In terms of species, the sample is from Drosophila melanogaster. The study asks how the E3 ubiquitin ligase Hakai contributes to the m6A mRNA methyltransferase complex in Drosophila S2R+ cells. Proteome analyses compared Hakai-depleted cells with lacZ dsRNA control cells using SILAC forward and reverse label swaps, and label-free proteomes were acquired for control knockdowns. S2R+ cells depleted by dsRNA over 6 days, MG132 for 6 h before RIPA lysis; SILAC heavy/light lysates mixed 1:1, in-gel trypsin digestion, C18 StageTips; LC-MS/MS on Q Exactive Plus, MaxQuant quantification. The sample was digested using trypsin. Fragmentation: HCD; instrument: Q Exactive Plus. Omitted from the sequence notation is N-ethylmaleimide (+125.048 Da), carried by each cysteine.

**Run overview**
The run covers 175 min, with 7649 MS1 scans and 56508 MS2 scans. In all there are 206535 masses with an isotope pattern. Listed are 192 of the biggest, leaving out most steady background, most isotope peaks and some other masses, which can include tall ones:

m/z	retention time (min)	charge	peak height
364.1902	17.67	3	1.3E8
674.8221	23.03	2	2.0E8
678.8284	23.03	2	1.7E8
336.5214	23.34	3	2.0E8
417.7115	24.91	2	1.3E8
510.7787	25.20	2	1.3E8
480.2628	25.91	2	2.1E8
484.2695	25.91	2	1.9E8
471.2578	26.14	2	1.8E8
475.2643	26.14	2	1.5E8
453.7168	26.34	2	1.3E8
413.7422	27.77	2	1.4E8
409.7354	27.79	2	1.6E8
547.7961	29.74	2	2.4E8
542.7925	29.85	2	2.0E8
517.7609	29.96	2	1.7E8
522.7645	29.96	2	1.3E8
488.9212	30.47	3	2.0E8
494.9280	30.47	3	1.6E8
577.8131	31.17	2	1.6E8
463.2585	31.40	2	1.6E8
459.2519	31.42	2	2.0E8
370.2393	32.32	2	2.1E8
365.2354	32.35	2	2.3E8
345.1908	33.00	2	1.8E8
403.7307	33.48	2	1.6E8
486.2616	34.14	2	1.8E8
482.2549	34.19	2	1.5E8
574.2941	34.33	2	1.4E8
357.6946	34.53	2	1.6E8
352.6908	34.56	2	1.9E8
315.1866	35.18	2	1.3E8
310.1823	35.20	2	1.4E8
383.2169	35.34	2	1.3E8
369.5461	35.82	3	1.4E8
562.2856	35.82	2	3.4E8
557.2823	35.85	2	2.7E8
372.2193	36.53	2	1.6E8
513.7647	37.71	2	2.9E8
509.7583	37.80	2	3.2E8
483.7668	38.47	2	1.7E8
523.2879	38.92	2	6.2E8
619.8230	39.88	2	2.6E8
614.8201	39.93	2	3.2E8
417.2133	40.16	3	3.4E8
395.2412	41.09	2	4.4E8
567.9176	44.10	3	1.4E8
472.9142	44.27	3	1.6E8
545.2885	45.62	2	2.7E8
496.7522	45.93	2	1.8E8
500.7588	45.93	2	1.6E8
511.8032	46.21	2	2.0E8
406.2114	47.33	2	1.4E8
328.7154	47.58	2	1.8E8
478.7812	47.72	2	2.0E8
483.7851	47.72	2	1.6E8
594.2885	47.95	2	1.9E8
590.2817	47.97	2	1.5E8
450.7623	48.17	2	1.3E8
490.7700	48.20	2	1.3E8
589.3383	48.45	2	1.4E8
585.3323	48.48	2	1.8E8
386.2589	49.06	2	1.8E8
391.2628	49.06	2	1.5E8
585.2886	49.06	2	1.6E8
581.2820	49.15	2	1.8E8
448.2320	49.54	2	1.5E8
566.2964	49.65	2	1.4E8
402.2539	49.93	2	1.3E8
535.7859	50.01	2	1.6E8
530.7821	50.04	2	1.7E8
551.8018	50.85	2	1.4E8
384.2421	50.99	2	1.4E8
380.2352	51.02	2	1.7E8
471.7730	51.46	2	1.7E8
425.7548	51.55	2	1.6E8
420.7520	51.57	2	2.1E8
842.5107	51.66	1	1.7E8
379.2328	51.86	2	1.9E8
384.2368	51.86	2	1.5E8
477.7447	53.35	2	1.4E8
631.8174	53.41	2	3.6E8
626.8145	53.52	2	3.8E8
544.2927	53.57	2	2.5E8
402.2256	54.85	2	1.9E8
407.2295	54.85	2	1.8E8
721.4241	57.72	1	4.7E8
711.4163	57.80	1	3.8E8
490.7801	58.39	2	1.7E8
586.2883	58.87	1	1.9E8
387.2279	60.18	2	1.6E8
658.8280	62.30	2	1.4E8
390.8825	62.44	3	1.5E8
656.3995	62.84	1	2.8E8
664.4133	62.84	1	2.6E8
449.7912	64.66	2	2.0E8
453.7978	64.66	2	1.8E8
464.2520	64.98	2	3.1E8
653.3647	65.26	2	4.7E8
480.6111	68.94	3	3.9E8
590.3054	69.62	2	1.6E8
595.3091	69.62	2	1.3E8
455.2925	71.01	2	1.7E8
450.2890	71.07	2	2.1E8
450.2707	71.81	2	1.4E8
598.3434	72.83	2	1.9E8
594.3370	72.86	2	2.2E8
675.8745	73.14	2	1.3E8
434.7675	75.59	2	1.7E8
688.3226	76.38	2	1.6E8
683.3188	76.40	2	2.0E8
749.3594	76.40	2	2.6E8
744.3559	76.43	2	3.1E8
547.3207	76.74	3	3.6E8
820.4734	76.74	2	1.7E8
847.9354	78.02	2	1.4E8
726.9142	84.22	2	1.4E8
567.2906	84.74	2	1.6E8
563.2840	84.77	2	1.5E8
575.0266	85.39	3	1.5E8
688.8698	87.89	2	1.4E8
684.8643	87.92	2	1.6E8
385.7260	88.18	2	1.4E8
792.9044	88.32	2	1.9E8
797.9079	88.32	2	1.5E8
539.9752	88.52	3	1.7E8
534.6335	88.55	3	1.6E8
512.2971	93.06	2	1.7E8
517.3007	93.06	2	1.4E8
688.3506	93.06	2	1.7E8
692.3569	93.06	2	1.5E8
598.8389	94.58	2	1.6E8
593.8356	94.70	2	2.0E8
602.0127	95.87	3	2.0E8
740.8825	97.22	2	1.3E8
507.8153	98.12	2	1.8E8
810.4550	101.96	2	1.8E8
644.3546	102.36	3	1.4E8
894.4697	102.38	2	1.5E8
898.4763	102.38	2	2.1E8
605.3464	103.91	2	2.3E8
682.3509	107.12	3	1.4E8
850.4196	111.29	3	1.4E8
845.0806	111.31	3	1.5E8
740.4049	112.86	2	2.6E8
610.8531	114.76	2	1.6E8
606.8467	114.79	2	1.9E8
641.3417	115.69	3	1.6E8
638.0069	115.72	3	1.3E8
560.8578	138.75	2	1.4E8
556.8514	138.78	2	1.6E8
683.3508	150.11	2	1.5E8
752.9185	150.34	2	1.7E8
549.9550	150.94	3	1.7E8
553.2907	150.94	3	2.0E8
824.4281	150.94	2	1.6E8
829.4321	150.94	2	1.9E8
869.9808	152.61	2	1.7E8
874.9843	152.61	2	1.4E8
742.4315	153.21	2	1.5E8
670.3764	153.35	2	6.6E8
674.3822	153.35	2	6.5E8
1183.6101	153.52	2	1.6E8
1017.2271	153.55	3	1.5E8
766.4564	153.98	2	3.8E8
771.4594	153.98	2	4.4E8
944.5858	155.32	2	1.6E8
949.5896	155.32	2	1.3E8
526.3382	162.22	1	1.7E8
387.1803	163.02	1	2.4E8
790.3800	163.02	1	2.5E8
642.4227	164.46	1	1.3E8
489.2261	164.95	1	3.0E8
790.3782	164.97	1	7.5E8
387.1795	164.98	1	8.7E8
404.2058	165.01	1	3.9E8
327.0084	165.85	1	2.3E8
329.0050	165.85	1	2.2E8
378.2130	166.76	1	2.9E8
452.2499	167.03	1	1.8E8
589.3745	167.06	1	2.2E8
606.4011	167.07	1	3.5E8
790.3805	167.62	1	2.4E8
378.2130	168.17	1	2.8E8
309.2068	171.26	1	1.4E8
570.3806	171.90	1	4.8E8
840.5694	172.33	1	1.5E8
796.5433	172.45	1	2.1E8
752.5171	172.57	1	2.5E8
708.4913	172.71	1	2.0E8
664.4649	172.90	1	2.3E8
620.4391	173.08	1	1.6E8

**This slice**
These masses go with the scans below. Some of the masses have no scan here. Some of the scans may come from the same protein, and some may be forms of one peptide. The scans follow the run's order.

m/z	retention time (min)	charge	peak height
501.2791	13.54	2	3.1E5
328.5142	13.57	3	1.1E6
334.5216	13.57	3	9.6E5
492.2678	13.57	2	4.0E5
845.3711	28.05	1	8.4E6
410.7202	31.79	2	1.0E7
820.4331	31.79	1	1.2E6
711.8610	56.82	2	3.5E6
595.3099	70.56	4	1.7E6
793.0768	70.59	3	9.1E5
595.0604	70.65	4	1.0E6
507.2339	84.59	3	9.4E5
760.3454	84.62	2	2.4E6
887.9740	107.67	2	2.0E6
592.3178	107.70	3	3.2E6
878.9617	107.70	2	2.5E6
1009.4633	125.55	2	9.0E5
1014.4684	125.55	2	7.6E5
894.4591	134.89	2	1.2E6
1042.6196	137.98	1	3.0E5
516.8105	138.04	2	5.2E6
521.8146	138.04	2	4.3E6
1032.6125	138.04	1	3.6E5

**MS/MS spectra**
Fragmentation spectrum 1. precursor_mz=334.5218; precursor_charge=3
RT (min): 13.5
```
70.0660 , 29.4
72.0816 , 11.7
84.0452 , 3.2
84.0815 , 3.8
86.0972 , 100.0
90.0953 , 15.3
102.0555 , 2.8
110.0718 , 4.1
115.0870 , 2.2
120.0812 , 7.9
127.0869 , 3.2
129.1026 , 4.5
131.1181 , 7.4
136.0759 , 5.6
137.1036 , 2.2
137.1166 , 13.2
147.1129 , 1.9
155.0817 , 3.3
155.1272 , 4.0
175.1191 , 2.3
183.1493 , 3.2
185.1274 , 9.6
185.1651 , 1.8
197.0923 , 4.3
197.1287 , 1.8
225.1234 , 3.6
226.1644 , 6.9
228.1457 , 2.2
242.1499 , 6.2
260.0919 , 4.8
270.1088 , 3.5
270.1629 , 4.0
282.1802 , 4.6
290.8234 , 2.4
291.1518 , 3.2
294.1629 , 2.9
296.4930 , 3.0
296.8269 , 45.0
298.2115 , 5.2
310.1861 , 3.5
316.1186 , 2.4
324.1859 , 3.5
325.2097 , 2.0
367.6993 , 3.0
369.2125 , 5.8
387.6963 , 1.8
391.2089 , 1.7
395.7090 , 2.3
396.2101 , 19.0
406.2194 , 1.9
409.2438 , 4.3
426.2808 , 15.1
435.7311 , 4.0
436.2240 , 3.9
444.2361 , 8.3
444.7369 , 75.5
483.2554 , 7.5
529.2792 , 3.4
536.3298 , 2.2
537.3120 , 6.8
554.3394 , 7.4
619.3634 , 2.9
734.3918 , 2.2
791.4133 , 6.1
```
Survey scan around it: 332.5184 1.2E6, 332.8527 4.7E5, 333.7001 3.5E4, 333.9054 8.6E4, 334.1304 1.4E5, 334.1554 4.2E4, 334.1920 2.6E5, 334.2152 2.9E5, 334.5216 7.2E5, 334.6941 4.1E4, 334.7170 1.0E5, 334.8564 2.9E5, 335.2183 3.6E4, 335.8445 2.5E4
Explained peaks:
86.0972,imm L/I
444.7369,y8++
296.8269,y8+++
70.0660,imm P
396.2101,y7++
185.1274,y1
483.2554,y4
791.4133,y7
369.2125,y3
282.1802,y2
435.7311,y8-H2O++
436.2240,y8-NH3++
270.1088,int PGD
310.1861,y5++
155.0817,int PG
127.0869,int PG-CO
183.1493,a2
367.6993,y6++
619.3634,y5
734.3918,y6
406.2194,int PGDK(+8)
387.6963,y7-NH3++
Candidate: LPGDK(+8)NSPR(+10) - 0.99

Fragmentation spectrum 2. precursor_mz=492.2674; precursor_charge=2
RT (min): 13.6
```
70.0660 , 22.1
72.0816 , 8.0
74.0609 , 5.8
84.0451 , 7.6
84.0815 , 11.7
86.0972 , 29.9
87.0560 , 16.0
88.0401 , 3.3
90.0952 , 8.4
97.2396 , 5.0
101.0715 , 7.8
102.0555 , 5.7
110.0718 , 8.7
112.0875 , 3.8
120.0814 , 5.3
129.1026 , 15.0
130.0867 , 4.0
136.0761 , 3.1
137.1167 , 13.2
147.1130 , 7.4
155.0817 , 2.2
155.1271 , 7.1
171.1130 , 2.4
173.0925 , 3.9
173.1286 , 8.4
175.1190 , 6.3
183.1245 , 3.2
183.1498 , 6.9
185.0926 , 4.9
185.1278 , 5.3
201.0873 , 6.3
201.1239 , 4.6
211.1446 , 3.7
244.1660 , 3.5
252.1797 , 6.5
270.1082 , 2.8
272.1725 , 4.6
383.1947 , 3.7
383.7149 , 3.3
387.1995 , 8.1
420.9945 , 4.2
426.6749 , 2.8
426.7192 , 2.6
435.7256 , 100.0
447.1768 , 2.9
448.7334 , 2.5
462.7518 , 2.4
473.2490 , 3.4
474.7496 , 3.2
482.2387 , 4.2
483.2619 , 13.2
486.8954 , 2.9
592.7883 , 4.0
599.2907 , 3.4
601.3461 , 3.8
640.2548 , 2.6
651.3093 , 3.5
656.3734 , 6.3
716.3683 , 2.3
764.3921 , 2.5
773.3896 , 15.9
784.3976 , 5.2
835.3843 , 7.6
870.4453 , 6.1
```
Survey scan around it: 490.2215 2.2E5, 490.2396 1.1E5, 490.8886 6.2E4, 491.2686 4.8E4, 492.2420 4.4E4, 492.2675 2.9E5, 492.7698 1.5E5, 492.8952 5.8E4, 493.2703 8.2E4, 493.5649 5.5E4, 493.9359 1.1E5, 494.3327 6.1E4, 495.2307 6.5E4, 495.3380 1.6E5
Relative to scan 1, this peptide measures about 18.02 Da lighter. Moved by the same mass, divided by the ion's charge: scan 1's y5 to 601.3461, y6 to 716.3683, y7 to 773.3896, y7++ to 387.1995, y8++ to 435.7256.
Explained peaks:
435.7256,y8++
86.0972,imm L/I
70.0660,imm P
87.0560,imm N
773.3896,y7
483.2619,precursor-H2O++
84.0815,imm K-NH3
387.1995,y7++
183.1498,a2
175.1190,y1
870.4453,y8
185.0926,int SP
272.1725,y2
601.3461,y5
112.0875,imm R-NH3
383.1947,b4
211.1446,b2
473.2490,y4
88.0401,imm D
270.1082,int PGD
426.7192,y8-H2O++
716.3683,y6
155.0817,int PG
Candidate: LPGDKNSPR - 0.99

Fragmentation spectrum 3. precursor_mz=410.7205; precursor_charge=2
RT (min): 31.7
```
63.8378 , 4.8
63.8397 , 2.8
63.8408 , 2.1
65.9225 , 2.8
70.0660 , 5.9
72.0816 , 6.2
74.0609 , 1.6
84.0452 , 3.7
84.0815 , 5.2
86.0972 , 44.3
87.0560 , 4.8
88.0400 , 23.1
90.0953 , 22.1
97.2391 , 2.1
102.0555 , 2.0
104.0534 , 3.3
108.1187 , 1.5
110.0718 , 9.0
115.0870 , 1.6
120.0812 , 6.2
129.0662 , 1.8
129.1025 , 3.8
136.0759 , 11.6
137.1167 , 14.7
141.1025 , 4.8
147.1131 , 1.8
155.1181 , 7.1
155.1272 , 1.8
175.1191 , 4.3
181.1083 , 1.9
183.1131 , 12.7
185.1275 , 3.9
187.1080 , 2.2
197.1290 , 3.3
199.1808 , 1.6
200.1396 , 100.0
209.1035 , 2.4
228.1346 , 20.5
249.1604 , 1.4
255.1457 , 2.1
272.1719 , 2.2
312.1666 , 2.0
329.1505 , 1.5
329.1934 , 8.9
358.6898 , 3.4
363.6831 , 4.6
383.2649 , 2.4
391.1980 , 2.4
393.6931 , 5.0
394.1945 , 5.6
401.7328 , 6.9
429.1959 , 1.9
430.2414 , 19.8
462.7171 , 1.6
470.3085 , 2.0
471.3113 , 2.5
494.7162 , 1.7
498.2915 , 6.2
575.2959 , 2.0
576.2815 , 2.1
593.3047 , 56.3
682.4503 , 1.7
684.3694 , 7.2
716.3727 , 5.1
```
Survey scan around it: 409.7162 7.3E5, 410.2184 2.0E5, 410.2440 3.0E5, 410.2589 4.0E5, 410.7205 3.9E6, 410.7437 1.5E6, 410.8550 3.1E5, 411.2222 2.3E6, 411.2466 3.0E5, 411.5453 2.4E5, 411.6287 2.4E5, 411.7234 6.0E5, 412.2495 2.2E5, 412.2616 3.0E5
Explained peaks:
200.1396,a2
593.3047,y5
86.0972,imm L/I
228.1346,b2
430.2414,y4
136.0759,imm Y
329.1934,y3
70.0660,imm P
87.0560,a1
175.1191,y1
391.1980,b3
272.1719,y2
576.2815,y5-NH3
255.1457,y2-NH3
312.1666,y3-NH3
575.2959,y5-H2O
74.0609,imm T
Candidate: NIYTGPR - 0.99

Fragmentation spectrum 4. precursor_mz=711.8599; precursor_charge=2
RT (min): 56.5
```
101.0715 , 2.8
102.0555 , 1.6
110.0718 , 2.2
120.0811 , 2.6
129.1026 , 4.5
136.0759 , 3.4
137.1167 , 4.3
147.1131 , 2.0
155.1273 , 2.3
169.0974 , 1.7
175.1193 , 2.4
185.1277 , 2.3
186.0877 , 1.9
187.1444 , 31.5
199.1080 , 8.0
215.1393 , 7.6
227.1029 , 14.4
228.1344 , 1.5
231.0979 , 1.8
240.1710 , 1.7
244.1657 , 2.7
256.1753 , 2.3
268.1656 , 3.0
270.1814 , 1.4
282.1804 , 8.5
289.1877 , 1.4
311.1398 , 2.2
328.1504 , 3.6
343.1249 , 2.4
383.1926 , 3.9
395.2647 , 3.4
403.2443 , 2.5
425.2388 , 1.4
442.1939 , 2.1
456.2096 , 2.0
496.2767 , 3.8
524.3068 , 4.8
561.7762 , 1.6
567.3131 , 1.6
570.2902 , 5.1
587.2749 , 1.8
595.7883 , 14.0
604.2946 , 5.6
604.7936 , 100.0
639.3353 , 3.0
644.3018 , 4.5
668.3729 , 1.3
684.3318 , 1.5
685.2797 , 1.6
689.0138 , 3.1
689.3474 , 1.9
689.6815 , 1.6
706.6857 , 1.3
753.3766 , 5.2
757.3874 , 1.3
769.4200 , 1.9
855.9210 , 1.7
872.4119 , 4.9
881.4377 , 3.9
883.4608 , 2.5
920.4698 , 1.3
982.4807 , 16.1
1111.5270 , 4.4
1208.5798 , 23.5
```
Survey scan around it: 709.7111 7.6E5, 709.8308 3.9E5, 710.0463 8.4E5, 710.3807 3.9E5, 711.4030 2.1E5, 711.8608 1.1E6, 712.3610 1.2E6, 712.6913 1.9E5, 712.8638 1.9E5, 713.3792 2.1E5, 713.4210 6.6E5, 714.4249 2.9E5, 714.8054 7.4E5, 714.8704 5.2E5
Explained peaks:
604.7936,y10++
187.1444,a2
1208.5798,y10
982.4807,y8
227.1029,int PE
595.7883,y10-H2O++
282.1804,y2
199.1080,int PE-CO
215.1393,b2
753.3766,y6
524.3068,y4
1111.5270,y9
881.4377,y7
328.1504,int PET
395.2647,y3
639.3353,y5
101.0715,imm Q
185.1277,y1
456.2096,int PETQ
231.0979,int ET
102.0555,imm E
685.2797,int PETQND
Candidate: TIPETQNDELPR(+10) - 0.99

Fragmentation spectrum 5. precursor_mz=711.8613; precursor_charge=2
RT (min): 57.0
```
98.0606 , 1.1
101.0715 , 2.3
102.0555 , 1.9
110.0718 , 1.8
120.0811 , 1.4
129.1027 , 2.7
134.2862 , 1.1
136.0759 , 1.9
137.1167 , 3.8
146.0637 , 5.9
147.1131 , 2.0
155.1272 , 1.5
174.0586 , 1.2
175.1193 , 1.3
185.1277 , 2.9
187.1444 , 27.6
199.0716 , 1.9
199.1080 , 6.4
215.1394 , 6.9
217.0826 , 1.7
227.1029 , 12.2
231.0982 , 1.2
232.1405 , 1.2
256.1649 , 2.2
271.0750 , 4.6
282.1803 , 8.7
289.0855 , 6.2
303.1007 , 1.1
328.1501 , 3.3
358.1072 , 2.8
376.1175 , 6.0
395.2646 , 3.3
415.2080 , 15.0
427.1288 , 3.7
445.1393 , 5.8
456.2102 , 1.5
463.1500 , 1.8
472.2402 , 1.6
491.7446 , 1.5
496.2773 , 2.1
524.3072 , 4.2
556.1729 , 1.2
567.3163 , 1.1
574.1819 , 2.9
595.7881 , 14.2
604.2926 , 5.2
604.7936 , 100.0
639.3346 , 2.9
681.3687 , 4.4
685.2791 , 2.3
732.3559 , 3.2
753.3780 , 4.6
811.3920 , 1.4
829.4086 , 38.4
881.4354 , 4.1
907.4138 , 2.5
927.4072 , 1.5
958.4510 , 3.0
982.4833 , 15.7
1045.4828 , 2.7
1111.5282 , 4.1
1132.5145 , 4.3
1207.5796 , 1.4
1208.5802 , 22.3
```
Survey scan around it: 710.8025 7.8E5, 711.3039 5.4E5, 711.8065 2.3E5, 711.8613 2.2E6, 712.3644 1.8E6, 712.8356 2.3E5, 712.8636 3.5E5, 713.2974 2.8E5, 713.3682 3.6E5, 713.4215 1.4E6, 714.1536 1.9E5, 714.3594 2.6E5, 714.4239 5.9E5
Same precursor as scan 4 and at about the same time. Shared peaks include that scan's y4, y5, y6, y7, y8, y9, y10 and y10++.
Explained peaks:
604.7936,y10++
187.1444,a2
1208.5802,y10
982.4833,y8
595.7881,y10-H2O++
227.1029,int PE
282.1803,y2
215.1394,b2
199.1080,int PE-CO
753.3780,y6
524.3072,y4
1111.5282,y9
881.4354,y7
395.2646,y3
328.1501,int PET
185.1277,y1
639.3346,y5
685.2791,int PETQND
101.0715,imm Q
102.0555,imm E
456.2102,int PETQ
491.7446,y8++
231.0982,int ET
Candidate: TIPETQNDELPR(+10) - 0.99

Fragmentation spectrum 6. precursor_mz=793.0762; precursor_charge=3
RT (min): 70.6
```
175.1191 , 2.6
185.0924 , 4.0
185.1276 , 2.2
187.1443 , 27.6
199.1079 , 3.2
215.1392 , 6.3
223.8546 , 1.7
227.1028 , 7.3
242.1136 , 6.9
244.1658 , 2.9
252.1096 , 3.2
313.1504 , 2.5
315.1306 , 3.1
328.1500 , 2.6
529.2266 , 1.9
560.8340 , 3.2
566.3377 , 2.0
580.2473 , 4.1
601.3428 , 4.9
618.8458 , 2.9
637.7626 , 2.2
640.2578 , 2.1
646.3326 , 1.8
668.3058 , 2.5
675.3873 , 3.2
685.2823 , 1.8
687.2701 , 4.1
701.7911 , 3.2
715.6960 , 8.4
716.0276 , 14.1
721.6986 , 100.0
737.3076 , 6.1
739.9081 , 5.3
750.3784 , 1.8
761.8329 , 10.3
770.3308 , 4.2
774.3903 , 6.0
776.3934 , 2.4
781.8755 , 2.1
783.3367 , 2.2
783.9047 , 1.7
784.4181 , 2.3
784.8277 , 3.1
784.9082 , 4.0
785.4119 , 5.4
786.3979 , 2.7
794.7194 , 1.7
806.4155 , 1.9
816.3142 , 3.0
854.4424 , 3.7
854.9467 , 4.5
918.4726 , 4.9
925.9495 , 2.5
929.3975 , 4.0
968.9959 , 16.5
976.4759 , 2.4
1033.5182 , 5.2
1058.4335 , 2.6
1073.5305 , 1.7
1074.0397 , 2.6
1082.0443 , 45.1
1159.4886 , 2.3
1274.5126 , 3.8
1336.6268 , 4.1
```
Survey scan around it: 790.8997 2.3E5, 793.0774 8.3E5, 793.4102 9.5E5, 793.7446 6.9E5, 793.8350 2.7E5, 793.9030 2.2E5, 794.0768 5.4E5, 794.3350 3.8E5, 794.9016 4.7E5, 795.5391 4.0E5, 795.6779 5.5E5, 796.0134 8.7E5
Compared with scan 5, this peptide measures about 954.50 Da heavier. Recurring here: that scan's b2. Moved by the same mass, divided by the ion's charge: that scan's y8++ to 968.9959 (y17++ here), y10++ to 1082.0443 (y19++ here).
Explained peaks:
721.6986,y19+++
1082.0443,y19++
187.1443,a2
968.9959,y17++
215.1392,b2
739.9081,y13++
1033.5182,y18++
601.3428,y5
918.4726,y16++
854.9467,y15++ isotope
854.4424,y15++
675.3873,y12++
618.8458,y11++
328.1500,int PET
175.1191,y1
1074.0397,y19-NH3++ isotope
685.2823,int PETQND
1073.5305,y19-NH3++
Candidate: TIPETQNDELPRLPGDKNSPR - 0.99

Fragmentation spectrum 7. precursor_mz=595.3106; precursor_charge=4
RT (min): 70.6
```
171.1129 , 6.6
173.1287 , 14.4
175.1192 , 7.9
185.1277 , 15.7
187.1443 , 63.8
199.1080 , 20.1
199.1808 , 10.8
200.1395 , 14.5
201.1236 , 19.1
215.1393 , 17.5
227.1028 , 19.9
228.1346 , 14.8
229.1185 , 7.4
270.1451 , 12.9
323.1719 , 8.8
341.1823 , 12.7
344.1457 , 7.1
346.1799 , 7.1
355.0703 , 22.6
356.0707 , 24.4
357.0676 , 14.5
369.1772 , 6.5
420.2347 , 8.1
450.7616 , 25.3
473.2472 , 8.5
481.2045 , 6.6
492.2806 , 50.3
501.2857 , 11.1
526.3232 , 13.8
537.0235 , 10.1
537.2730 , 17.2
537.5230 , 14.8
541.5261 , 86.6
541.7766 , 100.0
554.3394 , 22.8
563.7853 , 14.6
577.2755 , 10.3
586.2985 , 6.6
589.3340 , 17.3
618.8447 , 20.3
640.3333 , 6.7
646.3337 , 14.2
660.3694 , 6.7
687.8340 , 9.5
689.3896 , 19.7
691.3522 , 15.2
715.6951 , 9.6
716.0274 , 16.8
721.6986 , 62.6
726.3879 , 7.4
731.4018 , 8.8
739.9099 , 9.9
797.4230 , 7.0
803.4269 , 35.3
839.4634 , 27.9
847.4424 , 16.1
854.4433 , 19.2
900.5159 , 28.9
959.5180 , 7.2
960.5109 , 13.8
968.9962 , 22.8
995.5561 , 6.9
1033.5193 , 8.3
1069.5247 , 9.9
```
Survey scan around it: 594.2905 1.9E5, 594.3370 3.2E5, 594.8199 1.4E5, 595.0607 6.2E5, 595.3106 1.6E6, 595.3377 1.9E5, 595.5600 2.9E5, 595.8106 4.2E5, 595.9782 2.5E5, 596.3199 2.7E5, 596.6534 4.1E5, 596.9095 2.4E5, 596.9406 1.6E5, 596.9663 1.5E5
Explained peaks:
541.7766,y19++++ isotope
541.5261,y19++++
187.1443,a2
721.6986,y19+++
968.9962,y17++
618.8447,y11++
854.4433,y15++
215.1393,b2
646.3337,y17+++
739.9099,y13++
731.4018,y13-NH3++
473.2472,y4
1033.5193,y18++
175.1192,y1
797.4230,y14++
Candidate: TIPETQNDELPRLPGDKNSPR picked at isotope +1 - 0.90

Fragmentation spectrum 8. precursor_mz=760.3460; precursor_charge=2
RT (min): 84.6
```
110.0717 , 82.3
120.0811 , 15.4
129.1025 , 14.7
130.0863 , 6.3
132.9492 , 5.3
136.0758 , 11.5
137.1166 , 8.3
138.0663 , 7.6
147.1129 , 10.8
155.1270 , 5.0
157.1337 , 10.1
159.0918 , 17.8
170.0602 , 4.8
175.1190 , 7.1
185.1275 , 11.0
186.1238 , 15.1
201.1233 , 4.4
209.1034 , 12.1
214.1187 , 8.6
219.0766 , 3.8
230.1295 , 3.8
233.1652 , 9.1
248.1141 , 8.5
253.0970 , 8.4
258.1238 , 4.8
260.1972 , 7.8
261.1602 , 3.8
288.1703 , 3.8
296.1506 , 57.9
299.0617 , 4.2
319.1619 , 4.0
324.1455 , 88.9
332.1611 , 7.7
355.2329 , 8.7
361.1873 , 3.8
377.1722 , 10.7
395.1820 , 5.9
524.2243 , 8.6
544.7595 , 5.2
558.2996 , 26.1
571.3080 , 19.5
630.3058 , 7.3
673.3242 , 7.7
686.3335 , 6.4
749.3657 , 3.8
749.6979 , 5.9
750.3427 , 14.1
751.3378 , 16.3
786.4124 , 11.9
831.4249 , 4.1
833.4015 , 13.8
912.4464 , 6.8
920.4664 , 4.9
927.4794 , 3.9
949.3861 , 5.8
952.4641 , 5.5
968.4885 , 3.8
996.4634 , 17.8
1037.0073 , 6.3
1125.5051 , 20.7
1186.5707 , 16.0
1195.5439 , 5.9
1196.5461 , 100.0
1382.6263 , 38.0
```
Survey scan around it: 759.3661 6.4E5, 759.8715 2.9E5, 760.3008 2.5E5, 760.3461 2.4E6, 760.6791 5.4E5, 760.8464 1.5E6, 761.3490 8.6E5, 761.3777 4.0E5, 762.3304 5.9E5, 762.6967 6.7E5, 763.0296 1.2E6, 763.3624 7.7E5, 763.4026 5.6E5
Explained peaks:
1196.5461,y10
324.1455,b2
110.0717,imm H
296.1506,a2
1382.6263,y11
1125.5051,y9
571.3080,y5
159.0918,imm W
996.4634,y8
751.3378,precursor-H2O++
120.0811,imm F
833.4015,y7
136.0758,imm Y
185.1275,y1
377.1722,b3-H2O
355.2329,y3
524.2243,b4
686.3335,y6
395.1820,b3
949.3861,b7
258.1238,int WA
230.1295,int WA-CO
Candidate: HWAEYFDSEGIR(+10) - 0.99

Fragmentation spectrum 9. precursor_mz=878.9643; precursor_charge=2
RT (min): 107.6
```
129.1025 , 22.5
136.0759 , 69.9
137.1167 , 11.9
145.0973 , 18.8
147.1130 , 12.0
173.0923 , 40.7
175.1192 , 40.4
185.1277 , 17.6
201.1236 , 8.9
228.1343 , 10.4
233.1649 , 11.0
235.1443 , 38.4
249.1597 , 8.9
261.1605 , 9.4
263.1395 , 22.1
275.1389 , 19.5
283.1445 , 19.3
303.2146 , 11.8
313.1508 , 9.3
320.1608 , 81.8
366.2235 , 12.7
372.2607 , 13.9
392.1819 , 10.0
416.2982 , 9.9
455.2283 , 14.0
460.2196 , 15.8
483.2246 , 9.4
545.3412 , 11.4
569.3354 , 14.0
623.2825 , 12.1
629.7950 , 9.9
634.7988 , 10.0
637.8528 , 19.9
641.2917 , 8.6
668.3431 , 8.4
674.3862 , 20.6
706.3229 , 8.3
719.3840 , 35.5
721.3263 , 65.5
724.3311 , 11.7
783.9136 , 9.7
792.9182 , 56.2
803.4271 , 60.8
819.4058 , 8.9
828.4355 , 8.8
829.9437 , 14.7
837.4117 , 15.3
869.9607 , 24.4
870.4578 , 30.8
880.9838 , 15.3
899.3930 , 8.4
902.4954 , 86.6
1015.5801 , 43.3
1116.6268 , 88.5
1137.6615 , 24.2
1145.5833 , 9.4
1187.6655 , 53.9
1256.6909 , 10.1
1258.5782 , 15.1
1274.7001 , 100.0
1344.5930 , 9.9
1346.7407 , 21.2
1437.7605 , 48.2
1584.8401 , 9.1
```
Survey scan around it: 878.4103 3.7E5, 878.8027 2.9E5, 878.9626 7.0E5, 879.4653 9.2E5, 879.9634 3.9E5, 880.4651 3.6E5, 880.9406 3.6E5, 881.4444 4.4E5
Explained peaks:
1274.7001,y11
1116.6268,y9
902.4954,y7
320.1608,b3
136.0759,imm Y
803.4271,y6
792.9182,y13++
1187.6655,y10
1437.7605,y12
1015.5801,y8
173.0923,b2
175.1192,y1
719.3840,y12++
870.4578,precursor-H2O++ isotope
869.9607,precursor-H2O++
674.3862,y5
637.8528,y11++
145.0973,a2
837.4117,b8-H2O
455.2283,a4
623.2825,b6-H2O
303.2146,y2
724.3311,b7-H2O
545.3412,y4
1256.6909,y11-H2O
416.2982,y3
783.9136,y13-H2O++
483.2246,b4
1584.8401,y13
828.4355,y14++
641.2917,b6
Candidate: TAFYSATLVEEELKR - 0.99

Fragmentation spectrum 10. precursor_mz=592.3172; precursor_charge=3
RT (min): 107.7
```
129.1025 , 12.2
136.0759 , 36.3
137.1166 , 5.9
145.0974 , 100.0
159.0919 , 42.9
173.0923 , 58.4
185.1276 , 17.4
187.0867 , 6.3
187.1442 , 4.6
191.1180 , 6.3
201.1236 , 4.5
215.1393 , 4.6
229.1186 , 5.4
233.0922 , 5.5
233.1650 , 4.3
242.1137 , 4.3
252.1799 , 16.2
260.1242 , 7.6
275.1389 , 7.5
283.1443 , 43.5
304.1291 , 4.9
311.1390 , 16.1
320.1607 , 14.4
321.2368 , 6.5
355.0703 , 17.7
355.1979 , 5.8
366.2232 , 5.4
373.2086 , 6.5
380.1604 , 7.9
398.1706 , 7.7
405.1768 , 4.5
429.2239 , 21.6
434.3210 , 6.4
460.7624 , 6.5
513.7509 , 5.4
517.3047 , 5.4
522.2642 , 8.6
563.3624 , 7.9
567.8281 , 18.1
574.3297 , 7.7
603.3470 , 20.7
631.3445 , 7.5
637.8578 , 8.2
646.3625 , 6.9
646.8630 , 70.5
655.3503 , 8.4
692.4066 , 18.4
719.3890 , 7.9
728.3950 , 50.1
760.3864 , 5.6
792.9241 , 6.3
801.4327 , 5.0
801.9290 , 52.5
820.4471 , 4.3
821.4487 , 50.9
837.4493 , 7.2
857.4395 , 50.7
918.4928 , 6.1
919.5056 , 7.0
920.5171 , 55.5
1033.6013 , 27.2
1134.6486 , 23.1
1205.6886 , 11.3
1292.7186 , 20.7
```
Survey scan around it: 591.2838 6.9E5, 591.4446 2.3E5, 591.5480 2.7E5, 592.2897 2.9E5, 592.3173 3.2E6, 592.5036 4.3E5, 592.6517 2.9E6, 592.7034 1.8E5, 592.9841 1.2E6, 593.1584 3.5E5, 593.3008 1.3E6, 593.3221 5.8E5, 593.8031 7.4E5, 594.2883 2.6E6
Relative to scan 9, the neutral mass is about 18.02 Da heavier. Recurring here: scan 9's b2 and b3. Moved by the same mass: that scan's y2 to 321.2368, y3 to 434.3210, y4 to 563.3624, y5 to 692.4066, y6 to 821.4487.
Explained peaks:
145.0974,a2
646.8630,y11++
173.0923,b2
920.5171,y7
801.9290,y13++
821.4487,y6
728.3950,y12++
283.1443,int FY-CO
136.0759,imm Y
1033.6013,y8
1134.6486,y9
603.3470,y10++
1292.7186,y11
692.4066,y5
567.8281,y9++
185.1276,y1
311.1390,int FY
320.1607,b3
1205.6886,y10
637.8578,y11-H2O++
719.3890,y12-H2O++
563.3624,y4
380.1604,int FYS-H2O
398.1706,int FYS
260.1242,int SAT
837.4493,y14++
373.2086,int SATL
321.2368,y2
460.7624,y7++
434.3210,y3
792.9241,y13-H2O++
517.3047,y8++
229.1186,int VE
215.1393,int TL
187.1442,int TL-CO
201.1236,int VE-CO
242.1137,int SAT-H2O
Candidate: TAFYSATLVEEELK(+8)R(+10) - 0.99

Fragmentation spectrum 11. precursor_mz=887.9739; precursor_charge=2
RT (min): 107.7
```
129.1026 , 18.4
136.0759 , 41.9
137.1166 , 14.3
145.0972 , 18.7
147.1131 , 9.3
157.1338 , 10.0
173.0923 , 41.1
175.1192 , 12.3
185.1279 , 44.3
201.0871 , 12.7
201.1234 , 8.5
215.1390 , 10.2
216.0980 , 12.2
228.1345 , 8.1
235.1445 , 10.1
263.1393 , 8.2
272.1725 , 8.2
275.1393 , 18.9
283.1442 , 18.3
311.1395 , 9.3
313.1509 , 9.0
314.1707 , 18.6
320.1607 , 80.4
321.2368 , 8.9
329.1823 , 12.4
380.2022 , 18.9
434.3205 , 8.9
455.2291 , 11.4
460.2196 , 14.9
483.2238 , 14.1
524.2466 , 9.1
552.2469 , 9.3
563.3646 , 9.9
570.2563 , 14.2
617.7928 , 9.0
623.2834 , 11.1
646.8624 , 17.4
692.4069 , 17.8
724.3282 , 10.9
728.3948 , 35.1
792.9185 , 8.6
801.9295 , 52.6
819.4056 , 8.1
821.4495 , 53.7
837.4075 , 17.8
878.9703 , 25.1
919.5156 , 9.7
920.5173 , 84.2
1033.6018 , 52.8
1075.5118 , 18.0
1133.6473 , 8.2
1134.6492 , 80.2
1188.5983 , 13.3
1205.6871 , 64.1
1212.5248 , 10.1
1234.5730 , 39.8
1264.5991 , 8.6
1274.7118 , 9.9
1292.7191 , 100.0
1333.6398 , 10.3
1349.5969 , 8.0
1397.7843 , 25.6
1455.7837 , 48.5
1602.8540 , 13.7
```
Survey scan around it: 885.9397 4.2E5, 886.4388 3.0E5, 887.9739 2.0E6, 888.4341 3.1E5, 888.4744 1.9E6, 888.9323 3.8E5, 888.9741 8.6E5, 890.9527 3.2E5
The same neutral mass as scan 10, at another charge and at about the same time. The peaks in common include scan 10's y7, y8, y9, y10, y11, y11++, y12++ and y13++.
Explained peaks:
1292.7191,y11
920.5173,y7
320.1607,b3
1134.6492,y9
1205.6871,y10
821.4495,y6
1033.6018,y8
801.9295,y13++
1455.7837,y12
185.1279,y1
136.0759,imm Y
173.0923,b2
728.3948,y12++
878.9703,precursor-H2O++
145.0972,a2
283.1442,int FY-CO
837.4075,b8-H2O
692.4069,y5
646.8624,y11++
570.2563,b5
483.2238,b4
1602.8540,y13
455.2291,a4
623.2834,b6-H2O
724.3282,b7-H2O
215.1390,int TL
1274.7118,y11-H2O
563.3646,y4
552.2469,b5-H2O
311.1395,int FY
321.2368,y2
434.3205,y3
792.9185,y13-H2O++
Candidate: TAFYSATLVEEELK(+8)R(+10) - 0.99

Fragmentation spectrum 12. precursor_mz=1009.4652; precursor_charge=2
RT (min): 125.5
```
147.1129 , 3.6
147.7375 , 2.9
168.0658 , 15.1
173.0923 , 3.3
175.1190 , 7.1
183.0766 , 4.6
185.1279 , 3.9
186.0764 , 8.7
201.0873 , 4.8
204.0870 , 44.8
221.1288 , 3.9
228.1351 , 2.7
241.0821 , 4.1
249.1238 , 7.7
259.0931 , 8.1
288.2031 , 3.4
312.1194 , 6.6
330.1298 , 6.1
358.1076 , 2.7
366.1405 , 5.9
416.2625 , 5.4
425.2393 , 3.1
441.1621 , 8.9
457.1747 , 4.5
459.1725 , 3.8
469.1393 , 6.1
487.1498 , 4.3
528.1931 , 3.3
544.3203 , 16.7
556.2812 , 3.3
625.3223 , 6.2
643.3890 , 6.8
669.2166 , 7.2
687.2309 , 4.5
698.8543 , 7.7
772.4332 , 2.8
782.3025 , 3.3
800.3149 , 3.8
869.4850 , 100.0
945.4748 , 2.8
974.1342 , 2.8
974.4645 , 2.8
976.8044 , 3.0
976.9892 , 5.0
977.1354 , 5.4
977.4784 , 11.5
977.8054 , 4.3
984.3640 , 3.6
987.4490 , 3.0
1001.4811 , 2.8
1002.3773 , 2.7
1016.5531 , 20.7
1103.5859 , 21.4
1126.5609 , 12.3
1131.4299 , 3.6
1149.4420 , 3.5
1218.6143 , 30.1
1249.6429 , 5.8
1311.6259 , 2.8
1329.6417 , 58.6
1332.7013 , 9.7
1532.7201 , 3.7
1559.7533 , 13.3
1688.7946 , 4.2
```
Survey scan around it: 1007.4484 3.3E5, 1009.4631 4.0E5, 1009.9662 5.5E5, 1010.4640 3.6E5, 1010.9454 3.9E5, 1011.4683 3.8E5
Explained peaks:
869.4850,y7
1218.6143,y10
1103.5859,y9
1016.5531,y8
544.3203,y4
1559.7533,y12
441.1621,b4-H2O
259.0931,int EE
669.2166,b5-H2O
175.1190,y1
643.3890,y5
312.1194,b3-H2O
469.1393,int EEC-H2O
330.1298,b3
416.2625,y3
201.0873,b2
183.0766,b2-H2O
457.1747,int CLD
687.2309,b5
487.1498,int EEC
1688.7946,y13
241.0821,int EE-H2O
459.1725,b4
800.3149,b6
1131.4299,b9-H2O
984.3640,b8-H2O
1149.4420,b9
288.2031,y2
782.3025,b6-H2O
173.0923,a2
772.4332,y6
358.1076,int EC
228.1351,int VQ
1002.3773,b8
Candidate: EAEECLDSFPEVQQLR - 0.99

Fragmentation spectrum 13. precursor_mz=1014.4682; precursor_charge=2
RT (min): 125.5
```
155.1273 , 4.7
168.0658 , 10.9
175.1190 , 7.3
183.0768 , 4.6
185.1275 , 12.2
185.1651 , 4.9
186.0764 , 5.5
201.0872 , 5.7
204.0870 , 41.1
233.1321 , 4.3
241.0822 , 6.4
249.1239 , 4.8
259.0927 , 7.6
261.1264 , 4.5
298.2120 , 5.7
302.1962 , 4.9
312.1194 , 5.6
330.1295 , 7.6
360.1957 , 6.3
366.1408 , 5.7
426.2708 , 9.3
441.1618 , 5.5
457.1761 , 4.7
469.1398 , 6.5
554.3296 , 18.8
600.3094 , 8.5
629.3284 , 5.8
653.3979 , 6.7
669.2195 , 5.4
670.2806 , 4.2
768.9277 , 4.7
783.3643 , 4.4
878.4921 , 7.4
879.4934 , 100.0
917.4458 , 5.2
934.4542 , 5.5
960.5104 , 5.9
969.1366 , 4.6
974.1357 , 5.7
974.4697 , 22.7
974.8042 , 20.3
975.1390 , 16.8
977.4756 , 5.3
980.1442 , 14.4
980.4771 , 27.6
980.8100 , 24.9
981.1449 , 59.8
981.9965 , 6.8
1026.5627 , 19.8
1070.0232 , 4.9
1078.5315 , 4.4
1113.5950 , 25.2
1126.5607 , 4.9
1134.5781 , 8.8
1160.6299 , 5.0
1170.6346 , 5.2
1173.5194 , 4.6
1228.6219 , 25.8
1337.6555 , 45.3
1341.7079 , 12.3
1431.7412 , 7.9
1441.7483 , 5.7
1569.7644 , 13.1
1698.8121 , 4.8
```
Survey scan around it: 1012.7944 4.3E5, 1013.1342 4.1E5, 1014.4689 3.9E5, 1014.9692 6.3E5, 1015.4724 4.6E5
Compared with scan 12, this peptide measures about 10.01 Da heavier. Recurring here: that scan's b2 and b3. Moved by the same mass: scan 12's y1 to 185.1275, y2 to 298.2120, y3 to 426.2708, y4 to 554.3296, y5 to 653.3979.
Explained peaks:
879.4934,y7
1228.6219,y10
1113.5950,y9
1026.5627,y8
554.3296,y4
1569.7644,y12
1341.7079,y11
185.1275,y1
426.2708,y3
330.1295,b3
653.3979,y5
201.0872,b2
298.2120,y2
312.1194,b3-H2O
441.1618,b4-H2O
669.2195,b5-H2O
1698.8121,y13
457.1761,int CLD
183.0768,b2-H2O
Candidate: EAEECLDSFPEVQQLR(+10) - 0.99

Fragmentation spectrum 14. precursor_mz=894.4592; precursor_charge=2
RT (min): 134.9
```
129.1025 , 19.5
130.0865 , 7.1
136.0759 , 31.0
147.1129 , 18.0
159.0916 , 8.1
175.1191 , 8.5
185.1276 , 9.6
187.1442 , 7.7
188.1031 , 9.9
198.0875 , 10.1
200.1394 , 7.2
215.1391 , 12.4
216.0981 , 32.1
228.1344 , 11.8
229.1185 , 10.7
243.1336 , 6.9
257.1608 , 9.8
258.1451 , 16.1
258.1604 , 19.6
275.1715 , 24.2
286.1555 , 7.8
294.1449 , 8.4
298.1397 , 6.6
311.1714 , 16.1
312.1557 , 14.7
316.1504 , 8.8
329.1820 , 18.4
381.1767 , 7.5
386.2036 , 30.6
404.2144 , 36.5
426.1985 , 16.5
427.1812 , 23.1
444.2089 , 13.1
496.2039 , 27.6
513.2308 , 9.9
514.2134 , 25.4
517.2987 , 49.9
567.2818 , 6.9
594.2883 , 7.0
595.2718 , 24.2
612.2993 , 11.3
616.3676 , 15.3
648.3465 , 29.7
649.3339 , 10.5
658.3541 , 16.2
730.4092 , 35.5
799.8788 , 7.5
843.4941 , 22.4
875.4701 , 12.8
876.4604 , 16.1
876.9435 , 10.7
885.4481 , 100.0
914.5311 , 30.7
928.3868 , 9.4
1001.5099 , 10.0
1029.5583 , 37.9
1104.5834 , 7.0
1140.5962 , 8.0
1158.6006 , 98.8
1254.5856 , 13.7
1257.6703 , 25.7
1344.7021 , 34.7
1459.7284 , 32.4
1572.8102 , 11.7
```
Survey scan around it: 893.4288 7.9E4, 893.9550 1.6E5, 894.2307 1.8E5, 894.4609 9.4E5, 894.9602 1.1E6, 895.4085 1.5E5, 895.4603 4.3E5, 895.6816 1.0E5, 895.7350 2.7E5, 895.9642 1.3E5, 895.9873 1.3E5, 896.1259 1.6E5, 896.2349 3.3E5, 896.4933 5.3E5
Explained peaks:
885.4481,precursor-H2O++
1158.6006,y10
517.2987,y4
1029.5583,y9
404.2144,y3
730.4092,y6
1344.7021,y12
1459.7284,y13
216.0981,b2
914.5311,y8
386.2036,y3-H2O
1257.6703,y11
514.2134,b5-NH3
275.1715,y2
427.1812,b4-NH3
843.4941,y7
129.1025,y1-H2O
329.1820,b3
147.1129,y1
426.1985,b4-H2O
258.1451,y2-NH3
311.1714,b3-H2O
616.3676,y5
312.1557,b3-NH3
1254.5856,b12-NH3
444.2089,b4
215.1391,int IE-CO
228.1344,int LN
1572.8102,y14
612.2993,b6-H2O
229.1185,int LD
198.0875,b2-H2O
188.1031,a2
513.2308,b5-H2O
257.1608,y2-H2O
185.1276,int AL
928.3868,b9-NH3
316.1504,int SLD
1140.5962,y10-H2O
200.1394,int LN-CO
130.0865,y1-NH3
243.1336,int IE
298.1397,int SLD-H2O
Candidate: QSLDSVEDALNVIEQK - 0.99

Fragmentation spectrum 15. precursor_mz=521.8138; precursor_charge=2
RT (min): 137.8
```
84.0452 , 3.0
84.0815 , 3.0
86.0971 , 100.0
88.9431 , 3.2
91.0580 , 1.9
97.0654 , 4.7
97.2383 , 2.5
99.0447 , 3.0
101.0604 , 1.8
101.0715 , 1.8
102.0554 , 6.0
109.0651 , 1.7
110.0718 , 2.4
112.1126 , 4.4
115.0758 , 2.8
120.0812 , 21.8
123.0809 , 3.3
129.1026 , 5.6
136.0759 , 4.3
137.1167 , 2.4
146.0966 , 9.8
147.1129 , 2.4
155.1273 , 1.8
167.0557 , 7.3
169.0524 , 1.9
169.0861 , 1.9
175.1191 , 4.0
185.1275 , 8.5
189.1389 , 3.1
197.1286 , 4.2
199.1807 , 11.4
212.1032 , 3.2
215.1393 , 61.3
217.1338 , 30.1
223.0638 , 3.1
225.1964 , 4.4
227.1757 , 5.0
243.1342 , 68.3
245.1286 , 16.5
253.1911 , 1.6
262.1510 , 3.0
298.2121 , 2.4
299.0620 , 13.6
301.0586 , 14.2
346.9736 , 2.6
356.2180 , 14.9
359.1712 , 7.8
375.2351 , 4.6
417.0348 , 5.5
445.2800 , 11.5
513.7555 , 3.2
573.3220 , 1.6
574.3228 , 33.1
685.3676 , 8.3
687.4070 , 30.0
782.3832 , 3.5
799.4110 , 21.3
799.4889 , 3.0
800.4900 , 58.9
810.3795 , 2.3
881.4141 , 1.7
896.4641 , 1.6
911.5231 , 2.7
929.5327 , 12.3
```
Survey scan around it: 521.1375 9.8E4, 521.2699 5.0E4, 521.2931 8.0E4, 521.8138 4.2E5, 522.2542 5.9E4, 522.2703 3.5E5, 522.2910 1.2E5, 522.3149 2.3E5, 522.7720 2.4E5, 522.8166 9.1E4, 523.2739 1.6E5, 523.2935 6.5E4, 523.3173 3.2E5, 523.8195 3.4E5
Explained peaks:
86.0971,imm L/I
243.1342,b2
215.1393,a2
800.4900,y6
574.3228,y4
687.4070,y5
120.0812,imm F
356.2180,b3
929.5327,y7
445.2800,y3
199.1807,int LI-CO
185.1275,y1
102.0554,imm E
227.1757,int LI
84.0452,imm E-H2O
911.5231,y7-H2O
298.2121,y2
Candidate: LELIEFLR(+10) - 0.99

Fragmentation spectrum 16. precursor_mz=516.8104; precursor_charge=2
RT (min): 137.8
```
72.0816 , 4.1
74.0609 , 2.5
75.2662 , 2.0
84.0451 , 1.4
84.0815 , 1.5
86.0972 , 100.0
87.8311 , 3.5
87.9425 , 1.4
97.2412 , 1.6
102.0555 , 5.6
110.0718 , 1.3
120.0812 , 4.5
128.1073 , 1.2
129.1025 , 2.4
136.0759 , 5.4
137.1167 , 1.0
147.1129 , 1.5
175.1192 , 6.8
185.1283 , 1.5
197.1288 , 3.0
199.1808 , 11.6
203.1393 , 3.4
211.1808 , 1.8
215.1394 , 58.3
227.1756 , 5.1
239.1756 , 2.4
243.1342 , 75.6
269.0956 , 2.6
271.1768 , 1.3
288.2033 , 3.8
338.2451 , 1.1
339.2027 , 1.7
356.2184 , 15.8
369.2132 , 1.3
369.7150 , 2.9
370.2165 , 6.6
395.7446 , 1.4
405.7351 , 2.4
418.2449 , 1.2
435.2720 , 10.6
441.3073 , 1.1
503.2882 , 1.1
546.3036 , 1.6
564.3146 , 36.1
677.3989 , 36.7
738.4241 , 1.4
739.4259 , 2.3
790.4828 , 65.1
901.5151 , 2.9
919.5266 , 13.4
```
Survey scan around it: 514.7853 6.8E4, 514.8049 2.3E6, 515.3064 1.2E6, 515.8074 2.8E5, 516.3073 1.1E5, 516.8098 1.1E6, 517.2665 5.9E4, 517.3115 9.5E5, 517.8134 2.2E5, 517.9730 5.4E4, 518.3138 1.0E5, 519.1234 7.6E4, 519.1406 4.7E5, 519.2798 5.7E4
Against scan 15, the neutral mass is about 10.01 Da lighter. Recurring here: scan 15's b2 and b3. Moved by the same mass: scan 15's y1 to 175.1192, y2 to 288.2033, y3 to 435.2720, y4 to 564.3146, y5 to 677.3989.
Explained peaks:
86.0972,imm L/I
243.1342,b2
790.4828,y6
215.1394,a2
677.3989,y5
564.3146,y4
356.2184,b3
919.5266,y7
199.1808,int LI-CO
435.2720,y3
175.1192,y1
102.0555,imm E
227.1756,int LI
120.0812,imm F
288.2033,y2
901.5151,y7-H2O
339.2027,y5++
546.3036,y4-H2O
84.0451,imm E-H2O
395.7446,y6++
271.1768,y2-NH3
418.2449,y3-NH3
503.2882,int LIEF
Candidate: LELIEFLR - 0.99

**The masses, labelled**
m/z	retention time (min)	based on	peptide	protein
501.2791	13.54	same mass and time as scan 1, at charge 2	LPGDK(+8)NSPR(+10)	Ns3
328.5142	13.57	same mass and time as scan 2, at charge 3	LPGDKNSPR	Ns3
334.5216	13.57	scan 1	LPGDK(+8)NSPR(+10)	Ns3
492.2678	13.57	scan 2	LPGDKNSPR	Ns3
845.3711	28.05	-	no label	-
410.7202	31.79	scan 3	NIYTGPR	Ns3
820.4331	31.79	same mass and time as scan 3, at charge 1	NIYTGPR	Ns3
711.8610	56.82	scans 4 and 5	TIPETQNDELPR(+10)	Ns3
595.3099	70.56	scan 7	TIPETQNDELPRLPGDKNSPR picked at isotope +1	Ns3
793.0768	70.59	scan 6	TIPETQNDELPRLPGDKNSPR	Ns3
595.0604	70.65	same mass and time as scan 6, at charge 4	TIPETQNDELPRLPGDKNSPR	Ns3
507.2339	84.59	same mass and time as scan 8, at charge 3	HWAEYFDSEGIR(+10)	Ns3
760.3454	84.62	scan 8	HWAEYFDSEGIR(+10)	Ns3
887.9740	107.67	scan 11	TAFYSATLVEEELK(+8)R(+10)	Ns3
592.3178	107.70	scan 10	TAFYSATLVEEELK(+8)R(+10)	Ns3
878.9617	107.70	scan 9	TAFYSATLVEEELKR	Ns3
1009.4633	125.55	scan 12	EAEECLDSFPEVQQLR	Ns3
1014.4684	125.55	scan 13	EAEECLDSFPEVQQLR(+10)	Ns3
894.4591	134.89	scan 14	QSLDSVEDALNVIEQK	Ns3
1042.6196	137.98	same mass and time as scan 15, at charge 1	LELIEFLR(+10)	Ns3
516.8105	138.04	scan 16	LELIEFLR	Ns3
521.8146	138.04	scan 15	LELIEFLR(+10)	Ns3
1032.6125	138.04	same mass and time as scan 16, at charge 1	LELIEFLR	Ns3

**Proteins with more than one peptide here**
- Scans 1, 2, 3, 4, 5, 6, 7, 8, 9, 10, 11, 12, 13, 14, 15 and 16: 9 peptides of Large subunit GTPase 1 homolog (Ns3, Q9W590). These scans cover residues 225-267, 275-290, 293-313 and 318-332 of its 606 residues.